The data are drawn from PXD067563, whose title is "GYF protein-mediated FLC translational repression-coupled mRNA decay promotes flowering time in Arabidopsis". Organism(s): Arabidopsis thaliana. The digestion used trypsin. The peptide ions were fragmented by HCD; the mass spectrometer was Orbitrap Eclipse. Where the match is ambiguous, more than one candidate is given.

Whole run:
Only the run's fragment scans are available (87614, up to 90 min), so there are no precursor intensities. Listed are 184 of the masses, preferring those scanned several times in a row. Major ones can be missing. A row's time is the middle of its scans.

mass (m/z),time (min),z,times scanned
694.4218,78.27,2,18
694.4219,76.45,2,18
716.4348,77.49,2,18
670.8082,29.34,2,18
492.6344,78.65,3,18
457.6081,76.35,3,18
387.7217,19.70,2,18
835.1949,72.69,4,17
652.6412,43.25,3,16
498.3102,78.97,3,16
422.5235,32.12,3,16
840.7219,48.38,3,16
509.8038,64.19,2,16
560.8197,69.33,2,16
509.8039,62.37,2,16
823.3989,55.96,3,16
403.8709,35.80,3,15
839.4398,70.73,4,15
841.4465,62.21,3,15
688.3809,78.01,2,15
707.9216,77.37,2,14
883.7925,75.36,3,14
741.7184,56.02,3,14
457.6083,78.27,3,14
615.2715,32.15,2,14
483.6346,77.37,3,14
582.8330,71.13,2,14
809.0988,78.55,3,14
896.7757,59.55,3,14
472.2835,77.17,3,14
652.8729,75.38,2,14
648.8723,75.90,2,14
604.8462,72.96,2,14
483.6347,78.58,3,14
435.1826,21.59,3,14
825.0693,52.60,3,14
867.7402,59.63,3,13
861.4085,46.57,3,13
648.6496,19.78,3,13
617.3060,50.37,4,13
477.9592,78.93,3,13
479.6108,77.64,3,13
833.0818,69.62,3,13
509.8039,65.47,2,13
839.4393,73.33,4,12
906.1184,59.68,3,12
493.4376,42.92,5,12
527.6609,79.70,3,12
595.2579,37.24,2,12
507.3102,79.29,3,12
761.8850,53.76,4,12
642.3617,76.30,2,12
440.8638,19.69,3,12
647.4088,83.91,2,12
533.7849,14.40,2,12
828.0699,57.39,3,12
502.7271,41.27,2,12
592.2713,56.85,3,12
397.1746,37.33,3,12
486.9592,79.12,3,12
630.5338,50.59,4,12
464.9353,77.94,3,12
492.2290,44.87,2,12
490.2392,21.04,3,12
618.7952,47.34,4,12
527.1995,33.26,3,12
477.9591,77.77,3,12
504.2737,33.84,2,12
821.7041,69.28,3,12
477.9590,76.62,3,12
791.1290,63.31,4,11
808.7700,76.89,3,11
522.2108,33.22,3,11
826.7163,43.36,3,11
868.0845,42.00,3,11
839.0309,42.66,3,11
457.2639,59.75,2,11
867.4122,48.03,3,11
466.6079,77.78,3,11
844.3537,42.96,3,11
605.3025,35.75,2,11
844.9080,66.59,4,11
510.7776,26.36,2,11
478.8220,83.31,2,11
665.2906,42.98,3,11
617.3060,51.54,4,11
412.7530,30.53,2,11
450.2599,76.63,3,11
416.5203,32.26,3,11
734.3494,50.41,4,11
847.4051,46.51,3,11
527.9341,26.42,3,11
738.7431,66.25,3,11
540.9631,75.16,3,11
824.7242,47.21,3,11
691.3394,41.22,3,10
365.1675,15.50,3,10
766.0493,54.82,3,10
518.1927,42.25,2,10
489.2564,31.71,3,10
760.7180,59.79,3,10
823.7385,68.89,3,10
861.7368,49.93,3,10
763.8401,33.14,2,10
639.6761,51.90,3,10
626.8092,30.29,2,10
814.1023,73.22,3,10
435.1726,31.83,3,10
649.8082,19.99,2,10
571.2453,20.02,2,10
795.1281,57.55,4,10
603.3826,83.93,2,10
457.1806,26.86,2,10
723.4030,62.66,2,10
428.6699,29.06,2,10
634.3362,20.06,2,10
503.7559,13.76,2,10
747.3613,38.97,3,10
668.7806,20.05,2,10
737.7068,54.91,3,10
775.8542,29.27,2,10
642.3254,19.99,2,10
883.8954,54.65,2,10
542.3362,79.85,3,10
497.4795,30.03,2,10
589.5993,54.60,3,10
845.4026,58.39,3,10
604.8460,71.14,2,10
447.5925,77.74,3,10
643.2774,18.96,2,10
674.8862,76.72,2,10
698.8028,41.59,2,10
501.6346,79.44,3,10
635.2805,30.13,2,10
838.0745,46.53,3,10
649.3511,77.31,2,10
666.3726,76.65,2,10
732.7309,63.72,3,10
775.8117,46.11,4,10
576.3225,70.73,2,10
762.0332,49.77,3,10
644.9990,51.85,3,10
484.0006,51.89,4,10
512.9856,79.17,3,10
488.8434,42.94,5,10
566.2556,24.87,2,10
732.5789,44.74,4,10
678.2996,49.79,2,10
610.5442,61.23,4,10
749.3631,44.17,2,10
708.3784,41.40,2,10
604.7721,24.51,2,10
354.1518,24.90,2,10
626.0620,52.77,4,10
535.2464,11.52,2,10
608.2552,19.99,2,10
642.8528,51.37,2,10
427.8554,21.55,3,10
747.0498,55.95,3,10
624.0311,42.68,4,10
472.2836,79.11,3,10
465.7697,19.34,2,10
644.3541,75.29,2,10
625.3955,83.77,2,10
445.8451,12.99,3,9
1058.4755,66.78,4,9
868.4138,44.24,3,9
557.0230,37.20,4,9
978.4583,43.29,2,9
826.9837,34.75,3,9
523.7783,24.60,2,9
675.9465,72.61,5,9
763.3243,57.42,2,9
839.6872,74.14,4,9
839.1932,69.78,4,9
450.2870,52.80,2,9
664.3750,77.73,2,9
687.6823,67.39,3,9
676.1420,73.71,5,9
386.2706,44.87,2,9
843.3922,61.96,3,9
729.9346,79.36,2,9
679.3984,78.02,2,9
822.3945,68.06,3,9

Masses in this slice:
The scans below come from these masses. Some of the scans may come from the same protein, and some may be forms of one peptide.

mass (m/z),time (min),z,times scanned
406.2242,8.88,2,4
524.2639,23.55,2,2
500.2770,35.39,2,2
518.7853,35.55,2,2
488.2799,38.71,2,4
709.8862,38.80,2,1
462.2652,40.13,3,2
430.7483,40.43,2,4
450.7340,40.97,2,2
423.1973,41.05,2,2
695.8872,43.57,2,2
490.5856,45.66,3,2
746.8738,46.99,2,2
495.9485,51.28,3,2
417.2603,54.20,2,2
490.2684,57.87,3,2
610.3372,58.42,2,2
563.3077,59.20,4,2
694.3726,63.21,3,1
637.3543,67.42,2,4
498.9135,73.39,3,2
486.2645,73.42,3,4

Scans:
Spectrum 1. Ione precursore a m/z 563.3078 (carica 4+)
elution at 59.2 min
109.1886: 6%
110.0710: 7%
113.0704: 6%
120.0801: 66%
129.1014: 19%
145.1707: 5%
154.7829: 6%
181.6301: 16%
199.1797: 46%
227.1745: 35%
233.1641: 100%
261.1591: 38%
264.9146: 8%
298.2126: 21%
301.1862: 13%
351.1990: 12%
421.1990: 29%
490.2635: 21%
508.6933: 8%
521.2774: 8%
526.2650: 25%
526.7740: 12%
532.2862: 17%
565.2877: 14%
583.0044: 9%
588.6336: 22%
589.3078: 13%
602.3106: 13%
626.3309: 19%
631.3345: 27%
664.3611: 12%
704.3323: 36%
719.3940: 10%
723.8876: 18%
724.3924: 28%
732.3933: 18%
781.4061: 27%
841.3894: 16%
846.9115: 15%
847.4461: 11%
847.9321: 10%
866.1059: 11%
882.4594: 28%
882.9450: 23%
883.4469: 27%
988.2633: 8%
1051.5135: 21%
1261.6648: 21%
Labelled peaks: 532.2862 y5, 704.3323 y7 +GD, 841.3894 y8 +H, 421.1990 y8++, 1051.5135 y10 +PI, 526.2650 y10++, 1261.6648 y12 +PL, 631.3345 y12++, 723.8876 y14++ +GK, 781.4061 y15++ +N(+0.98), 521.2774 y15+++, 882.4594 y17++ +AM, 588.6336 y17+++, 626.3309 y18+++ +L, 261.1591 b2 +FI, 233.1641 a2, 199.1797 internal-IL-CO, 227.1745 internal-IL, 298.2126 internal-LLA, 110.0710 imm H, 120.0801 imm F, 724.3924 y14++ M+1
Sequences that fit: {"FILLAMN(+0.98)GKPLPIHGDGSNVR": "highly likely, 95%"}
Protein: Trifunctional UDP-glucose 4,6-dehydratase/UDP-4-keto-6-deoxy-D-glucose 3,5-epimerase/UDP-4-keto-L-rhamnose-reductase RHM3 (RHM3, Q9LH76)

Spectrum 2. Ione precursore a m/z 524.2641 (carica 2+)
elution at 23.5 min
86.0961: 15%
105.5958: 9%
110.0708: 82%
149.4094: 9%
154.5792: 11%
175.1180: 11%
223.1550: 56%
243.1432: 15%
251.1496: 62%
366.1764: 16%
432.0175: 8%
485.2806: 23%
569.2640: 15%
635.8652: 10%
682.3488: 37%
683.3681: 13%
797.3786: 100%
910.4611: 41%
Labelled peaks: 175.1180 y1 +R, 569.2640 y5, 682.3488 y6 +I, 797.3786 y7 +D, 910.4611 y8 +L, 251.1496 b2 +HL, 366.1764 b3 +D, 223.1550 a2, 86.0961 imm L/I, 110.0708 imm H
Sequences that fit: {"HLDIGSSYR": "almost certain, 99%"}
Protein: Phosphoenolpyruvate carboxylase 3 (PPC3, Q84VW9)

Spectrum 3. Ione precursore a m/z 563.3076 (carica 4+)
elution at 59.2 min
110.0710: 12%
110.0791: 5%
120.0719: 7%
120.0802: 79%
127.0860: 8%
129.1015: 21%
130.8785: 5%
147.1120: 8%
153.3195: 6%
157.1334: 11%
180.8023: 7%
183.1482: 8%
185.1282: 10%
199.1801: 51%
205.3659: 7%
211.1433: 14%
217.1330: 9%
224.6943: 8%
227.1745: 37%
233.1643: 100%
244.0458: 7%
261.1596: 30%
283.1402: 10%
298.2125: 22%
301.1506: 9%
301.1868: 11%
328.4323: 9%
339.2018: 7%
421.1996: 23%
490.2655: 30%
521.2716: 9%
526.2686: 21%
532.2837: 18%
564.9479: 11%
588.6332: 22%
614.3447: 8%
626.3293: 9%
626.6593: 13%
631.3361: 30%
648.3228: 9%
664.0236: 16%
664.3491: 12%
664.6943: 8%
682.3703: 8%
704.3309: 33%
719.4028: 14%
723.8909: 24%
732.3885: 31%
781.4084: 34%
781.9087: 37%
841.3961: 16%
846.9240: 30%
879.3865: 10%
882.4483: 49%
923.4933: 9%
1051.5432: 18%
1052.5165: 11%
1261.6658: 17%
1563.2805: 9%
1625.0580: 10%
Same precursor as scan 1 and at about the same time. Recurring here: scan 1's y12, y12++, y14++, y15++, y15+++, y17++, y17+++ and y18+++.
Labelled peaks: 532.2837 y5, 704.3309 y7 +GD, 841.3961 y8 +H, 421.1996 y8++, 526.2686 y10++ +PI, 1261.6658 y12 +PL, 631.3361 y12++, 723.8909 y14++ +GK, 781.4084 y15++ +N(+0.98), 521.2716 y15+++, 846.9240 y16++ +M, 882.4483 y17++ +A, 588.6332 y17+++, 626.3293 y18+++ +L, 664.0236 y19+++ +L, 261.1596 b2 +FI, 233.1643 a2, 157.1334 internal-LA-CO, 183.1482 internal-PL-CO, 185.1282 internal-LA, 199.1801 internal-IL-CO, 211.1433 internal-PL, 227.1745 internal-IL, 298.2125 internal-LLA, 301.1506 internal-N(+0.98)GK, 110.0710 imm H, 120.0802 imm F, 626.6593 y18+++ M+1, 781.9087 y15++ M+1
Sequences that fit: {"FILLAMN(+0.98)GKPLPIHGDGSNVR": "almost certain, 99%"}
Protein: Trifunctional UDP-glucose 4,6-dehydratase/UDP-4-keto-6-deoxy-D-glucose 3,5-epimerase/UDP-4-keto-L-rhamnose-reductase RHM3 (RHM3, Q9LH76)

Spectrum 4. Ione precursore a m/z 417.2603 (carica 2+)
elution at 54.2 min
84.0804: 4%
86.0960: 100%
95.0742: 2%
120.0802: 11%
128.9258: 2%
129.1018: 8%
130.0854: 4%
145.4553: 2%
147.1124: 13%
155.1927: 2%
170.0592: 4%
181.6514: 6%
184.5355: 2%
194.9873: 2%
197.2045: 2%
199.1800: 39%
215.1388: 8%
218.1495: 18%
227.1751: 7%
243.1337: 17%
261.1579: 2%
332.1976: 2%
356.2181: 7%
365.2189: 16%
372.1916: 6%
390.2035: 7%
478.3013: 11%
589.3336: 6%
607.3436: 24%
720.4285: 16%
Labelled peaks: 147.1124 y1 +K, 218.1495 y2 +A, 365.2189 y3 +F, 478.3013 y4 +L, 607.3436 y5 +E, 720.4285 y6 +L, 227.1751 b2 +LL, 356.2181 b3 +E, 129.1018 y1-H2O, 130.0854 y1-NH3, 589.3336 y5-H2O, 199.1800 a2, 215.1388 internal-LE-CO, 243.1337 internal-LE, 261.1579 internal-LF, 332.1976 internal-LFA, 372.1916 internal-ELF-H2O, 390.2035 internal-ELF, 84.0804 imm K-NH3, 86.0960 imm L/I, 120.0802 imm F
Sequences that fit: {"LLELFAK": "almost certain, 99%"}
Protein: Bet v I/Major latex protein domain-containing protein (At1g23130, A0A5S9VMU6)

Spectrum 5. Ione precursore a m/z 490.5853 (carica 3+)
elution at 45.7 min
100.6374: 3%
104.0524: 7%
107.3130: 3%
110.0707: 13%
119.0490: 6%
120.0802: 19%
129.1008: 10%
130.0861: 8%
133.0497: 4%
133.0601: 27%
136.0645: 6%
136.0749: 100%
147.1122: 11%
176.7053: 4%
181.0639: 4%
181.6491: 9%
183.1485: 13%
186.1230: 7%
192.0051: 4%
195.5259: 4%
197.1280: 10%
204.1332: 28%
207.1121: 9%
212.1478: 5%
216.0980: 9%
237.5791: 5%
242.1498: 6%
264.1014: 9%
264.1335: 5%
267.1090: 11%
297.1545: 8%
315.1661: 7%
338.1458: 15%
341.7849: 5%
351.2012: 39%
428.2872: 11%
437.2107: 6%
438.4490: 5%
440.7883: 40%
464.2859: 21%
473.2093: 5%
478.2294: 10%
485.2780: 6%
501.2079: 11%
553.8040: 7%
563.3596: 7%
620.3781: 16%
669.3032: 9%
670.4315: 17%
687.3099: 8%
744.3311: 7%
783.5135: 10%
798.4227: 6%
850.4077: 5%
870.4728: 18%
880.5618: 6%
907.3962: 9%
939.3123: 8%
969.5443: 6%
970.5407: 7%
Labelled peaks: 147.1122 y1 +K, 204.1332 y2 +G, 351.2012 y3 +F, 464.2859 y4 +I, 563.3596 y5 +V, 620.3781 y6 +G, 870.4728 y8 +SY, 969.5443 y9 +V, 485.2780 y9++, 553.8040 y10++ +H, 501.2079 b4, 687.3099 b6 +VS, 907.3962 b8 +YG, 129.1008 y1-H2O, 130.0861 y1-NH3, 186.1230 y2-H2O, 669.3032 b6-H2O, 207.1121 a2, 267.1090 internal-EH, 338.1458 internal-AEH, 110.0707 imm H, 120.0802 imm F, 136.0749 imm Y
Sequences that fit: {"YAEHVSYGVIFGK": "almost certain, 99%"}
Protein: Leucine aminopeptidase 2, chloroplastic (LAP2, Q944P7)

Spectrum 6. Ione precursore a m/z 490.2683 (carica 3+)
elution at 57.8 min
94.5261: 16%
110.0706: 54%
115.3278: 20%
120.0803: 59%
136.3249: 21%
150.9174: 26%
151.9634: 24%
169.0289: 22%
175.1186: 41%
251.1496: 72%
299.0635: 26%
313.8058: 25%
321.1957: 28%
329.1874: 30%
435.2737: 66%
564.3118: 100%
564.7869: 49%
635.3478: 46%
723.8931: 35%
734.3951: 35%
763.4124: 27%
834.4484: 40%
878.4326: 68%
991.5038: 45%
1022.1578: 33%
Labelled peaks: 175.1186 y1 +R, 435.2737 y3 +FL, 564.3118 y4 +E, 635.3478 y5 +A, 878.4326 y8 +GDA, 991.5038 y9 +I, 564.7869 y10++ +H, 763.4124 b7, 834.4484 b8 +A, 251.1496 internal-LH, 110.0706 imm H, 120.0803 imm F
Sequences that fit: {"VQLHIGDAAEFLR": "almost certain, 99%"}
Protein: Spermine synthase (SPMS, Q94BN2)

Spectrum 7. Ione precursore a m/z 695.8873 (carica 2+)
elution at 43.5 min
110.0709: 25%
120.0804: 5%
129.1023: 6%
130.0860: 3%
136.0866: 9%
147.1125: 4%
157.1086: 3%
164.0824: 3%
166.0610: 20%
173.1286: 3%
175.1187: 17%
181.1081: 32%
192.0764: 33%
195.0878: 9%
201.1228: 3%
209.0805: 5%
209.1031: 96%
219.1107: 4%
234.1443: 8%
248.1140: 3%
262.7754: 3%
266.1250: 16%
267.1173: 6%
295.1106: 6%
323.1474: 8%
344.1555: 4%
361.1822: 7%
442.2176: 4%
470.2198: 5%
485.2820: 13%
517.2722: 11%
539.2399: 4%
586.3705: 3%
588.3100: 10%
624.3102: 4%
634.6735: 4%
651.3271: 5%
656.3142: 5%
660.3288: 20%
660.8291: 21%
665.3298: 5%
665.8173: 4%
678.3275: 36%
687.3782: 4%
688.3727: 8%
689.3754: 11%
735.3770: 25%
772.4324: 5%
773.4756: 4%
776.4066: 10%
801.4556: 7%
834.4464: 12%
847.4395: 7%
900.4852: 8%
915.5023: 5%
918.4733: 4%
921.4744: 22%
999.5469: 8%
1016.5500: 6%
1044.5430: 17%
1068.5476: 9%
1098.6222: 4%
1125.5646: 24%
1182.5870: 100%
Labelled peaks: 147.1125 y1 +K, 234.1443 y2 +S, 688.3727 b6, 801.4556 b7 +I, 915.5023 b8 +N, 1044.5430 b9 +E, 129.1023 y1-H2O, 130.0860 y1-NH3, 1016.5500 a9, 687.3782 prec-NH3++, 120.0804 imm F
Sequences that fit: {"RPSSLFINELSK": "highly likely, 90%"}
Protein: Methylesterase 2 (MES2, O80476)
Likely interfering peptide: YMVVQGEAGAVIR (2+, m/z 696.87): 175.1187 y1, 295.1106 b2, 678.3275 b6, 772.4324 y8, 900.4852 y9, 1098.6222 y11

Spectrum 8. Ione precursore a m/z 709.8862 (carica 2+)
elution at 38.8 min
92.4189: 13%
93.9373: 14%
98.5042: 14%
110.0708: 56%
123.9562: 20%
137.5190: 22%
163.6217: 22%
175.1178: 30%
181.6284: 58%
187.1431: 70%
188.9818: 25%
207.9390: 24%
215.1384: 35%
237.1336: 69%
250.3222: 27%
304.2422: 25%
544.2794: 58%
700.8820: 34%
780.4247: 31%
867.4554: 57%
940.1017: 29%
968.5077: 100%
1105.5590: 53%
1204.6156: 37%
Labelled peaks: 175.1178 y1 +R, 780.4247 y6, 867.4554 y7 +S, 968.5077 y8 +T, 1105.5590 y9 +H, 1204.6156 y10 +V, 215.1384 b2 +TI, 544.2794 y9-H2O++, 187.1431 a2, 700.8820 prec-H2O++, 237.1336 internal-VH, 110.0708 imm H
Sequences that fit: {"TIVHTSIYESLR": "almost certain, 99%"}
Protein: Flavin-containing monooxygenase FMO GS-OX1 (FMOGS-OX1, Q9SS04)

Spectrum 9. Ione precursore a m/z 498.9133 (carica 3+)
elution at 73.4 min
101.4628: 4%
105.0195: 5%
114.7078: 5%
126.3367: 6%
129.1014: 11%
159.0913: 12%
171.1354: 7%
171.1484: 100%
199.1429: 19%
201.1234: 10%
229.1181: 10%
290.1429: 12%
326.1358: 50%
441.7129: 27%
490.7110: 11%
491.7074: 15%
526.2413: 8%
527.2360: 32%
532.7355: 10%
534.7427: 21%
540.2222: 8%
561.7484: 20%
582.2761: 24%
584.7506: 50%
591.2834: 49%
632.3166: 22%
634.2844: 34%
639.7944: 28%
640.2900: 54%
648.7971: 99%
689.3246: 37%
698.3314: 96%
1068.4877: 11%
Labelled peaks: 632.3166 y5, 534.7427 y9++, 591.2834 y10++ +L, 648.7971 y11++ +D, 698.3314 y12++ +V, 199.1429 b2 +VV, 129.1014 y1-H2O, 490.7110 y8-NH3++, 582.2761 y10-H2O++, 639.7944 y11-H2O++, 640.2900 y11-NH3++, 689.3246 y12-H2O++, 171.1484 a2, 201.1234 internal-DL-CO, 229.1181 internal-DL, 159.0913 imm W
Sequences that fit: {"VVDLADIVANNWK, carrying a calcium ion in place of two protons (+37.947 Da) at an undetermined site": "about even, 40%"}
Protein: Glyceraldehyde-3-phosphate dehydrogenase GAPA1, chloroplastic (GAPA1, P25856) (or a close relative), if the peptide is right

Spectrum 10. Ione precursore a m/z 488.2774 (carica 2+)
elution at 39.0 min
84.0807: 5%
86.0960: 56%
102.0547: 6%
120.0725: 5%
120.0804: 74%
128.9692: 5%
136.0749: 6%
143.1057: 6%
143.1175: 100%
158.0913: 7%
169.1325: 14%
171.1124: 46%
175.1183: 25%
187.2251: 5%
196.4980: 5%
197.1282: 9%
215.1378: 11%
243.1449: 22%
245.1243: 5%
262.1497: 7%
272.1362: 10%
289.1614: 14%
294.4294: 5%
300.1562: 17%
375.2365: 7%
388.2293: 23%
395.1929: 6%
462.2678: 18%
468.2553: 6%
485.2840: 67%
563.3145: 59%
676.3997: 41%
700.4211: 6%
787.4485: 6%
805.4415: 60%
Labelled peaks: 175.1183 y1 +R, 262.1497 y2 +S, 375.2365 y3 +L, 462.2678 y4 +S, 563.3145 y5 +T, 676.3997 y6 +I, 805.4415 y7 +E, 171.1124 b2 +GI, 300.1562 b3 +E, 158.0913 y1-NH3, 245.1243 y2-NH3, 143.1175 a2, 197.1282 internal-IT-H2O, 215.1378 internal-IT, 86.0960 imm L/I, 102.0547 imm E
Sequences that fit: {"GIEITSLSR": "almost certain, 99%"}
Protein: ADP-ribosyl cyclase/cyclic ADP-ribose hydrolase (B7U881)

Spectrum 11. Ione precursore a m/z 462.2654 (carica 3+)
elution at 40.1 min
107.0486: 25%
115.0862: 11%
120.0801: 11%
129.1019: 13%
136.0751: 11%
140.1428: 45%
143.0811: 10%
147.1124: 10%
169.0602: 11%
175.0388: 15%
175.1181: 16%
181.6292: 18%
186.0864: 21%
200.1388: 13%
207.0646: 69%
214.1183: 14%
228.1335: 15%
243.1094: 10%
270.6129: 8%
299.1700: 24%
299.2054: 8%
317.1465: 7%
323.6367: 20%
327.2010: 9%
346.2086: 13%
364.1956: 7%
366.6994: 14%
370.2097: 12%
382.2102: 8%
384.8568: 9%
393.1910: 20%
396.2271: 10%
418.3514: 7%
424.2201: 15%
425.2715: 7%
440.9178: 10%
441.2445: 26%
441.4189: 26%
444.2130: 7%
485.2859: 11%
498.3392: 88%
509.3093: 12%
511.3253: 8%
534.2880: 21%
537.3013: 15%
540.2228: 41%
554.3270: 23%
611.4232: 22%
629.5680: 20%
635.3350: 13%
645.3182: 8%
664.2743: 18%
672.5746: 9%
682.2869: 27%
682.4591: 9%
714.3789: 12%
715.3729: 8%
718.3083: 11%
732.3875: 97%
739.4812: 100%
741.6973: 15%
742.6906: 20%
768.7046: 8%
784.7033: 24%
Labelled peaks: 147.1124 y1 +K, 346.2086 y4 +GAA, 534.2880 y6 +ST, 635.3350 y7 +T, 732.3875 y8 +P, 366.6994 y8++, 143.0811 b2 +AA, 214.1183 b3 +A, 327.2010 b4 +L, 441.2445 b5 +N, 554.3270 b6 +I, 129.1019 y1-H2O, 200.1388 y2-H2O, 714.3789 y8-H2O, 424.2201 b5-NH3, 537.3013 b6-NH3, 115.0862 a2, 299.2054 a4, 299.1700 internal-ALN, 317.1465 internal-STGA, 370.2097 internal-AALN
Sequences that fit: {"AAALNIVPTSTGAAK": "almost certain, 99%"}
Protein: Glyceraldehyde-3-phosphate dehydrogenase GAPA1, chloroplastic (GAPA1, P25856) (or a close relative)
Likely interfering peptide: GQGAIPLIR (2+, m/z 462.78): 175.1181 y1, 186.0864 b2, 243.1094 b3, 498.3392 y4, 611.4232 y5, 682.4591 y6, 739.4812 y7

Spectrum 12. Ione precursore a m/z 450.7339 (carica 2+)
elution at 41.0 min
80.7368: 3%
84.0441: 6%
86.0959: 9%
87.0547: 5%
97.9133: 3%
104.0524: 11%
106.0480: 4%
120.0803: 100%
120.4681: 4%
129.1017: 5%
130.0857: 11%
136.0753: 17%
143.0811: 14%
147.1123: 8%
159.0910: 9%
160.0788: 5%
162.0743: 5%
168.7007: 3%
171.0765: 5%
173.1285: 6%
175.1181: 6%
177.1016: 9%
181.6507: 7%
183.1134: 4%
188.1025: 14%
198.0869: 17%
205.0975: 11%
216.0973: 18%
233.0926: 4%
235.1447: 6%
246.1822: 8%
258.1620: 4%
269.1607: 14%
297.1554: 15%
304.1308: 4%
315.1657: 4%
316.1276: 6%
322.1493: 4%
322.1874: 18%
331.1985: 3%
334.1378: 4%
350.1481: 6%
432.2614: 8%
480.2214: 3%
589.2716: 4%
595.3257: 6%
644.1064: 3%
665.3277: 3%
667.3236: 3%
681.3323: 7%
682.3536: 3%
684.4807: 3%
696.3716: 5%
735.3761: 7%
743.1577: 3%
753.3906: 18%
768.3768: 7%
Labelled peaks: 147.1123 y1 +K, 246.1822 y2 +V, 432.2614 y3 +W, 595.3257 y4 +Y, 696.3716 y5 +T, 753.3906 y6 +G, 205.0975 b2 +FG, 129.1017 y1-H2O, 130.0857 y1-NH3, 735.3761 y6-H2O, 177.1016 a2, 350.1481 internal-YW, 120.0803 imm F, 136.0753 imm Y, 159.0910 imm W
Sequences that fit: {"FGTYWVK": "almost certain, 99%"}
Protein: Monodehydroascorbate reductase 3 (MDAR3, Q9SR59)

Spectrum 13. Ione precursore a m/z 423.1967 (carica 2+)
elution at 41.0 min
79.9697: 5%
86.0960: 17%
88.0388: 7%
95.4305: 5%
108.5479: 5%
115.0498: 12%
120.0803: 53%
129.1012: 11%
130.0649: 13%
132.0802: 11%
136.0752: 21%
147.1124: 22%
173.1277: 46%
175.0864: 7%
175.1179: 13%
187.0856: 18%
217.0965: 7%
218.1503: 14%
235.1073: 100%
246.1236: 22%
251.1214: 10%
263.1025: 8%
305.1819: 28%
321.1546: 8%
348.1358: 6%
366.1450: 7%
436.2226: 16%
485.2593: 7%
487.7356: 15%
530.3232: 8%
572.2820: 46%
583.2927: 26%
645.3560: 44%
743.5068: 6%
Labelled peaks: 147.1124 y1 +K, 218.1503 y2 +A, 305.1819 y3 +S, 436.2226 y4 +M, 583.2927 y5 +F, 263.1025 b2 +DF, 129.1012 y1-H2O, 88.0388 a1, 235.1073 a2, 120.0803 imm F
Sequences that fit: {"DFFMSAK": "almost certain, 99%"}
Protein: ATP-dependent Clp protease proteolytic subunit 5, chloroplastic (CLPP5, Q9S834)

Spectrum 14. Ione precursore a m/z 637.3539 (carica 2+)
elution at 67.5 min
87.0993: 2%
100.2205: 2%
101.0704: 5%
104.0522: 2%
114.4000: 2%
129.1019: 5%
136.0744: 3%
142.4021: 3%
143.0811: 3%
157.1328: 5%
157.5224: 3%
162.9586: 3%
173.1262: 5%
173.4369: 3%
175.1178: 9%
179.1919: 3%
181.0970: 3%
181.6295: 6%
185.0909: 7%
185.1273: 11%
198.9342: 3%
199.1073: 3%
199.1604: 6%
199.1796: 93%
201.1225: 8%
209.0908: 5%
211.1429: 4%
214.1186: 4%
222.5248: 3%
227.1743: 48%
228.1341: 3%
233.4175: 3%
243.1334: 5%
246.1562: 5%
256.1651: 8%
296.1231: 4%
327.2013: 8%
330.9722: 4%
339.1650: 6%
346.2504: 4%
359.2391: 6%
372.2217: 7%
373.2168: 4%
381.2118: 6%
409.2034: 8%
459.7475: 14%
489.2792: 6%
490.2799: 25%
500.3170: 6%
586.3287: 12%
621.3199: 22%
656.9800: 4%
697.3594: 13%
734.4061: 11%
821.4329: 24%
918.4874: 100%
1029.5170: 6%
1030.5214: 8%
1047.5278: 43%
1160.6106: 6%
Labelled peaks: 175.1178 y1 +R, 246.1562 y2 +A, 359.2391 y3 +L, 490.2799 y4 +M, 621.3199 y5 +M, 734.4061 y6 +L, 821.4329 y7 +S, 918.4874 y8 +P, 459.7475 y8++, 1047.5278 y9 +E, 1160.6106 y10 +I, 227.1743 b2 +II, 1029.5170 y9-H2O, 199.1796 a2, 157.1328 internal-LA-CO, 173.1262 internal-SL-CO, 185.0909 internal-PS, 185.1273 internal-LA, 201.1225 internal-SL, 243.1334 internal-IE, 104.0522 imm M
Sequences that fit: {"IIEPSLMMLAR": "almost certain, 99%"}
Protein: Ubiquitin-ribosomal protein eL40z fusion protein (RPL40A, B9DHA6)

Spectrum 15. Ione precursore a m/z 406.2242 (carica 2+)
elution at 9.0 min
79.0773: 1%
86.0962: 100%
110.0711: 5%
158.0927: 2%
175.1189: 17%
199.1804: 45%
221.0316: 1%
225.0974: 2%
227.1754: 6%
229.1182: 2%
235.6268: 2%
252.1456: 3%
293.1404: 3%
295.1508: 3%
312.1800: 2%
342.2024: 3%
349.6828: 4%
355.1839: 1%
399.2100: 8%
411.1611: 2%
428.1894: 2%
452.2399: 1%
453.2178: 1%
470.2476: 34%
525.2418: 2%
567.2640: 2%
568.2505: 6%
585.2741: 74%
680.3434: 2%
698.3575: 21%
Labelled peaks: 175.1189 y1 +R, 312.1800 y2 +H, 399.2100 y3 +S, 470.2476 y4 +A, 235.6268 y4++, 585.2741 y5 +D, 293.1404 y5++, 698.3575 y6 +L, 349.6828 y6++, 227.1754 b2 +LL, 342.2024 b3 +D, 158.0927 y1-NH3, 295.1508 y2-NH3, 452.2399 y4-H2O, 453.2178 y4-NH3, 567.2640 y5-H2O, 568.2505 y5-NH3, 680.3434 y6-H2O, 199.1804 a2, 225.0974 internal-SH, 229.1182 internal-LD, 411.1611 internal-DASH, 86.0962 imm L/I, 110.0711 imm H
Sequences that fit: {"LLDASHR": "almost certain, 99%"}
Protein: Glyceraldehyde-3-phosphate dehydrogenase GAPA1, chloroplastic (GAPA1, P25856) (or a close relative)

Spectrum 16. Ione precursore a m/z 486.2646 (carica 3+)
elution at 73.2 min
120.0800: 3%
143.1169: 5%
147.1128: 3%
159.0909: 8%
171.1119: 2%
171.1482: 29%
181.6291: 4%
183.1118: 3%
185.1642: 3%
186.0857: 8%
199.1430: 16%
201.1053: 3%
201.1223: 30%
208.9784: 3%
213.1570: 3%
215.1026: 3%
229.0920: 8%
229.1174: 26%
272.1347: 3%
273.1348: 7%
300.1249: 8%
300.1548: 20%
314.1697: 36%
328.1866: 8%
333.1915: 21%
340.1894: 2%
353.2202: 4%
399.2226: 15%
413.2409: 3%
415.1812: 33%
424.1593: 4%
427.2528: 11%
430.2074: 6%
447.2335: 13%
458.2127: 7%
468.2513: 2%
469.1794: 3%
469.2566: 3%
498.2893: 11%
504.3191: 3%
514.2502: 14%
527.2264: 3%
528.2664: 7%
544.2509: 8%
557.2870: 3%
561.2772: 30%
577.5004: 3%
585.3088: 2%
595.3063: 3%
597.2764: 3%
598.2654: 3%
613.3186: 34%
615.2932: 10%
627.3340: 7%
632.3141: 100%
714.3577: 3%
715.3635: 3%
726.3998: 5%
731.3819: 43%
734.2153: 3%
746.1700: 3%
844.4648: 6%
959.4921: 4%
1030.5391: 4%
Labelled peaks: 147.1128 y1 +K, 333.1915 y2 +W, 447.2335 y3 +N, 561.2772 y4 +N, 632.3141 y5 +A, 731.3819 y6 +V, 844.4648 y7 +I, 959.4921 y8 +D, 1030.5391 y9 +A, 199.1430 b2 +VV, 314.1697 b3 +D, 427.2528 b4 +L, 498.2893 b5 +A, 613.3186 b6 +D, 726.3998 b7 +I, 430.2074 y3-NH3, 544.2509 y4-NH3, 615.2932 y5-NH3, 714.3577 y6-NH3, 595.3063 b6-H2O, 171.1482 a2, 143.1169 internal-VA-CO, 171.1119 internal-VA, 185.1642 internal-IV-CO, 186.0857 internal-AN, 201.1223 internal-DL-CO, 213.1570 internal-IV, 215.1026 internal-VD, 229.0920 internal-NN, 229.1174 internal-DL, 300.1548 internal-DLA, 328.1866 internal-VDL, 399.2226 internal-VDLA, 413.2409 internal-LADI, 415.1812 internal-DLAD, 159.0909 imm W
Sequences that fit: {"VVDLADIVANNWK": "almost certain, 99%"}
Protein: Glyceraldehyde-3-phosphate dehydrogenase GAPA1, chloroplastic (GAPA1, P25856) (or a close relative)

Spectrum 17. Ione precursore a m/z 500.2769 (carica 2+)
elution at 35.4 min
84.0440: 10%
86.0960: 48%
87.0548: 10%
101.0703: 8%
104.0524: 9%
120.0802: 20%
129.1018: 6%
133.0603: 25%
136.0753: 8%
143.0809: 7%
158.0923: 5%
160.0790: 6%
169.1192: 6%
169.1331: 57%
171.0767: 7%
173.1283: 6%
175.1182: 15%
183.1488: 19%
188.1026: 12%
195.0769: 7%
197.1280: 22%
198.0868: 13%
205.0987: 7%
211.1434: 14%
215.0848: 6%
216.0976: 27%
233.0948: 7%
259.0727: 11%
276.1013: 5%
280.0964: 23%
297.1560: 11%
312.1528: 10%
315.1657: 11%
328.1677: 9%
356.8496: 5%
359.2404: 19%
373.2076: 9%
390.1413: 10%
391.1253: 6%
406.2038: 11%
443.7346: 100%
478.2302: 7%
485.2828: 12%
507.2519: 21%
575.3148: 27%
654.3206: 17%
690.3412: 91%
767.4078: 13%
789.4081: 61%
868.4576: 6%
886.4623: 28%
Labelled peaks: 175.1182 y1 +R, 359.2404 y3 +LA, 575.3148 y5 +TD, 690.3412 y6 +D, 789.4081 y7 +V, 886.4623 y8 +P, 443.7346 y8++, 211.1434 b2 +LP, 158.0923 y1-NH3, 868.4576 y8-H2O, 183.1488 a2, 169.1331 internal-PV-CO, 197.1280 internal-PV, 312.1528 internal-PVD, 86.0960 imm L/I
Sequences that fit: {"LPVDTDLAR": "almost certain, 99%"}
Protein: Uncharacterized protein At2g36145 (At2g36145, Q67XT7)

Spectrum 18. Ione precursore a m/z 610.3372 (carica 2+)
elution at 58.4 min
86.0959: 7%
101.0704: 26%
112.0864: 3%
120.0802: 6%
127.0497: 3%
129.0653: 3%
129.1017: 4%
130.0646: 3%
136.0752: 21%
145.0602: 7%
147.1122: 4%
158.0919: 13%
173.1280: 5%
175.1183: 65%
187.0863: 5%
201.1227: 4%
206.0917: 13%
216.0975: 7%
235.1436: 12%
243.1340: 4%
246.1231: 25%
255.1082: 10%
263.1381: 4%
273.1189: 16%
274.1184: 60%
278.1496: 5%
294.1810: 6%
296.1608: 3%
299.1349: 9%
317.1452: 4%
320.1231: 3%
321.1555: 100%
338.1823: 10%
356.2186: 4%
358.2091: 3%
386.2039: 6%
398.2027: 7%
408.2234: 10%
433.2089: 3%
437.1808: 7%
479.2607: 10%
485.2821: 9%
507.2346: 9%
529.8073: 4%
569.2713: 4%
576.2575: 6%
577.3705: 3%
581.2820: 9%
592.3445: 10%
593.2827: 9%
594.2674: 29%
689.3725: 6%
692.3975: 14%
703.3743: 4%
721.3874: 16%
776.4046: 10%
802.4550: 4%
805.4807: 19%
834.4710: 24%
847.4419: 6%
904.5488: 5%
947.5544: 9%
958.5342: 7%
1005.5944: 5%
Labelled peaks: 147.1122 y1 +K, 294.1810 y2 +F, 408.2234 y3 +N, 479.2607 y4 +A, 592.3445 y5 +L, 721.3874 y6 +E, 834.4710 y7 +L, 947.5544 y8 +I, 145.0602 b2 +GS, 273.1189 b3 +Q, 386.2039 b4 +I, 129.1017 y1-H2O, 703.3743 y6-H2O, 127.0497 b2-H2O, 255.1082 b3-H2O, 358.2091 a4, 356.2186 internal-ILE, 86.0959 imm L/I, 101.0704 imm Q, 120.0802 imm F
Sequences that fit: {"GSQILELANFK": "almost certain, 99%"}
Protein: Histone deacetylase 14, chloroplastic (HDA14, Q941D6)

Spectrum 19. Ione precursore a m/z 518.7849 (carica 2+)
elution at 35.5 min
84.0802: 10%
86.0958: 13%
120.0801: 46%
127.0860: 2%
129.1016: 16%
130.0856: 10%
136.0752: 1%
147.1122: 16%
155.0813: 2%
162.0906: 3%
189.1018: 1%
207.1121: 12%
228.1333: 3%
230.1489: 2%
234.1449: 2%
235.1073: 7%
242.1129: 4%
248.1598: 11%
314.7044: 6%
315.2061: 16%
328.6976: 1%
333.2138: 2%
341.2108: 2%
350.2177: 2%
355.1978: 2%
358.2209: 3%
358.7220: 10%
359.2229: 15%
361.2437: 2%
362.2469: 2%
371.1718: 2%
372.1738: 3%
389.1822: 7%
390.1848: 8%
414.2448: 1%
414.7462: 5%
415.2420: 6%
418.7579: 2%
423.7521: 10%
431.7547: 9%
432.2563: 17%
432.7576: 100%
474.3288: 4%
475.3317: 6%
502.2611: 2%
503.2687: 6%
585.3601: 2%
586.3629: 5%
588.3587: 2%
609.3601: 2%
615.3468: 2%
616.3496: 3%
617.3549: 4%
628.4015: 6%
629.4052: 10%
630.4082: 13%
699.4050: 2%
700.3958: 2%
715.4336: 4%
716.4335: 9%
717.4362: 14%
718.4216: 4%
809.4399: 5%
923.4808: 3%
Labelled peaks: 147.1122 y1 +K, 234.1449 y2 +S, 333.2138 y3 +V, 609.3601 y5 +YL, 809.4399 y7 +AE, 923.4808 y8 +N, 228.1333 b2 +IN, 129.1016 y1-H2O, 130.0856 y1-NH3, 315.2061 y3-H2O, 84.0802 imm K-NH3, 86.0958 imm L/I, 136.0752 imm Y
Sequences that fit: {"INAEYLVSK": "more likely than not, 75%"}
Protein: Histidine--tRNA ligase, cytoplasmic (At3g02760, F4IYF8), if the peptide is right

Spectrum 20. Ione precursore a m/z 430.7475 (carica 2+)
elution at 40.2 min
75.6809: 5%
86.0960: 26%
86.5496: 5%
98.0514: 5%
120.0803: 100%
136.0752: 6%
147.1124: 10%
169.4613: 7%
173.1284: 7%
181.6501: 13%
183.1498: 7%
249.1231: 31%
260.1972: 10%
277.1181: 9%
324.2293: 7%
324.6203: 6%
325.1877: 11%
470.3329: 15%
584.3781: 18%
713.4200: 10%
Labelled peaks: 147.1124 y1 +K, 260.1972 y2 +L, 470.3329 y4 +PI, 584.3781 y5 +N, 713.4200 y6 +E, 277.1181 b2 +FE, 249.1231 a2, 324.2293 internal-PIL, 325.1877 internal-NPI, 86.0960 imm L/I, 120.0803 imm F
Sequences that fit: {"FENPILK": "almost certain, 99%"}
Protein: Leucine aminopeptidase 2, chloroplastic (LAP2, Q944P7) (or a close relative)

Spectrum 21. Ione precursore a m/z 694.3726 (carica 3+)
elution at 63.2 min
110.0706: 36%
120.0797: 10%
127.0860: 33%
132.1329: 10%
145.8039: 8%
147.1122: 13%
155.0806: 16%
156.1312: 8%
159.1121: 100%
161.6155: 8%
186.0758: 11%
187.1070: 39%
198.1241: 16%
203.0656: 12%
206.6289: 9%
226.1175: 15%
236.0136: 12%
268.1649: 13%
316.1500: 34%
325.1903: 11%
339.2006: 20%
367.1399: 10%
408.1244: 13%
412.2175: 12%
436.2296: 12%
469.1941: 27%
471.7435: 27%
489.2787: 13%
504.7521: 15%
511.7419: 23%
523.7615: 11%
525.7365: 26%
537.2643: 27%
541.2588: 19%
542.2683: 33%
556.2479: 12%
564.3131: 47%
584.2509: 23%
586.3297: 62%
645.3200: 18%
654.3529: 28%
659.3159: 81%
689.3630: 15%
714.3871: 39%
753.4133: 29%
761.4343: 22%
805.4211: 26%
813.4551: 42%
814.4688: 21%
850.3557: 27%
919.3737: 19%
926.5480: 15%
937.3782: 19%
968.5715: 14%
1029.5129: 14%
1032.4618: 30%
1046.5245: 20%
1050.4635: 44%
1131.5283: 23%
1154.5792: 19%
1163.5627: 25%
Labelled peaks: -
Sequences that fit: none found

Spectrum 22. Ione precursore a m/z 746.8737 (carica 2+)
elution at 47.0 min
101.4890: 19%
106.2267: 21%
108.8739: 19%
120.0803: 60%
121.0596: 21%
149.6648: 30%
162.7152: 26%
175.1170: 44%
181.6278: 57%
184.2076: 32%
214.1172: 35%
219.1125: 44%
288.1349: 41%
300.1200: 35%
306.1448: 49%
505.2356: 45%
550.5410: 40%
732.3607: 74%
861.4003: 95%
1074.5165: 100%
Labelled peaks: 175.1170 y1 +R, 505.2356 y4 +ESN, 732.3607 y6 +NI, 861.4003 y7 +E, 1074.5165 y9 +NV, 219.1125 b2 +FA, 306.1448 b3 +S, 288.1349 b3-H2O, 214.1172 internal-NV, 120.0803 imm F
Sequences that fit: {"FASINVENIESNR": "almost certain, 99%"}
Protein: Fructose-bisphosphate aldolase 5, cytosolic (FBA5, O65581)

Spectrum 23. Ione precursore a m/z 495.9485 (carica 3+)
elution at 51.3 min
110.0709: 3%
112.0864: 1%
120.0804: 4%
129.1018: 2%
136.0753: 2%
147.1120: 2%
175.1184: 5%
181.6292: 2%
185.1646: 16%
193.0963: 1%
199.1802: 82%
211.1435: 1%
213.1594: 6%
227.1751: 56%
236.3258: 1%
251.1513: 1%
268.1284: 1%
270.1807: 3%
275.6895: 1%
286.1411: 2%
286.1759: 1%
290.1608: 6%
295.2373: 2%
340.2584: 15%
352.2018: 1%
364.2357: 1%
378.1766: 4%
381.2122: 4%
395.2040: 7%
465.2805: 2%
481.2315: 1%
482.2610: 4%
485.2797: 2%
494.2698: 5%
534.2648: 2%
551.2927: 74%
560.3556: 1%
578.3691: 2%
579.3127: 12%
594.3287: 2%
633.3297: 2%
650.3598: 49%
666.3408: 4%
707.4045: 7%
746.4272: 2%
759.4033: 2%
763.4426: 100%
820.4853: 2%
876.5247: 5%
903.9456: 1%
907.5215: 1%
Labelled peaks: 147.1120 y1 +K, 381.2122 y3 +SF, 482.2610 y4 +T, 579.3127 y5 +P, 290.1608 y5++, 666.3408 y6 +S, 227.1751 b2 +LI, 364.2357 b3 +H, 465.2805 b4 +T, 578.3691 b5 +L, 707.4045 b6 +E, 820.4853 b7 +L, 907.5215 b8 +S, 129.1018 y1-H2O, 560.3556 b5-H2O, 199.1802 a2, 268.1284 internal-SPT-H2O, 286.1411 internal-SPT, 110.0709 imm H, 120.0804 imm F
Sequences that fit: {"LIHTLELSPTSFK": "almost certain, 99%"}
Protein: RmlD-like substrate binding domain-containing protein (C24_LOCUS16697, A0A5S9XNN3)
Likely interfering peptide: LILVGVGYR (2+, m/z 495.31): 175.1184 y1, 340.2584 b3, 395.2040 y3, 494.2698 y4, 551.2927 y5, 650.3598 y6, 763.4426 y7, 876.5247 y8

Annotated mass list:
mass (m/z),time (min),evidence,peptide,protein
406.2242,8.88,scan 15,LLDASHR,GAPA1 (or a close relative)
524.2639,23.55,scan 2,HLDIGSSYR,PPC3
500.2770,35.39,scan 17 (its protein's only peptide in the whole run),LPVDTDLAR,Uncharacterized protein At2g36145 (Q67XT7) (rests on one peptide)
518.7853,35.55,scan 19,INAEYLVSK (uncertain),"At3g02760, if the peptide is right"
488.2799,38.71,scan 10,GIEITSLSR,ADP-ribosyl cyclase/cyclic ADP-ribose hydrolase (B7U881)
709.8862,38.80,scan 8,TIVHTSIYESLR,FMOGS-OX1
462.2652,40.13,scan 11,AAALNIVPTSTGAAK,GAPA1 (or a close relative)
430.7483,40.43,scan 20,FENPILK,LAP2 (or a close relative)
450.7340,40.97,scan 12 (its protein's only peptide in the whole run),FGTYWVK,MDAR3 (rests on one peptide)
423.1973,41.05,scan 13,DFFMSAK,CLPP5
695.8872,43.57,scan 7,RPSSLFINELSK,MES2
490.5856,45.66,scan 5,YAEHVSYGVIFGK,LAP2
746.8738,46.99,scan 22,FASINVENIESNR,FBA5
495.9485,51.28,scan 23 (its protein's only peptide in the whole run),LIHTLELSPTSFK,RmlD-like substrate binding domain-containing protein (A0A5S9XNN3) (rests on one peptide)
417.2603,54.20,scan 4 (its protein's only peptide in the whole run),LLELFAK,Bet v I/Major latex protein domain-containing protein (A0A5S9VMU6) (rests on one peptide)
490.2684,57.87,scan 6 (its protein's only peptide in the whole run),VQLHIGDAAEFLR,SPMS (rests on one peptide)
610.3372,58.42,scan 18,GSQILELANFK,HDA14
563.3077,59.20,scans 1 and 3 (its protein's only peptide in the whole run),FILLAMN(+0.98)GKPLPIHGDGSNVR,RHM3 (rests on one peptide)
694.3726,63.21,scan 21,unknown,-
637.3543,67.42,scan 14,IIEPSLMMLAR,RPL40A
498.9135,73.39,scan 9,VVDLADIVANNWK with a calcium ion in place of two protons (+37.947 Da); the site is not settled (only a guess),"GAPA1 (or a close relative), if the peptide is right"
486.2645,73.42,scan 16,VVDLADIVANNWK,GAPA1 (or a close relative)

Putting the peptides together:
- Scans 5 and 20: 2 peptides of Leucine aminopeptidase 2, chloroplastic (LAP2, Q944P7). These scans cover residues 113-119 and 257-269 of its 583 residues. 1 of the peptides could also come from a close relative.
- Scans 11, 15 and 16: 3 peptides of Glyceraldehyde-3-phosphate dehydrogenase GAPA1, chloroplastic (GAPA1, P25856). These scans cover residues 248-254, 261-275 and 384-396 of its 396 residues. Each could also come from a close relative. Scan 9 may belong here too.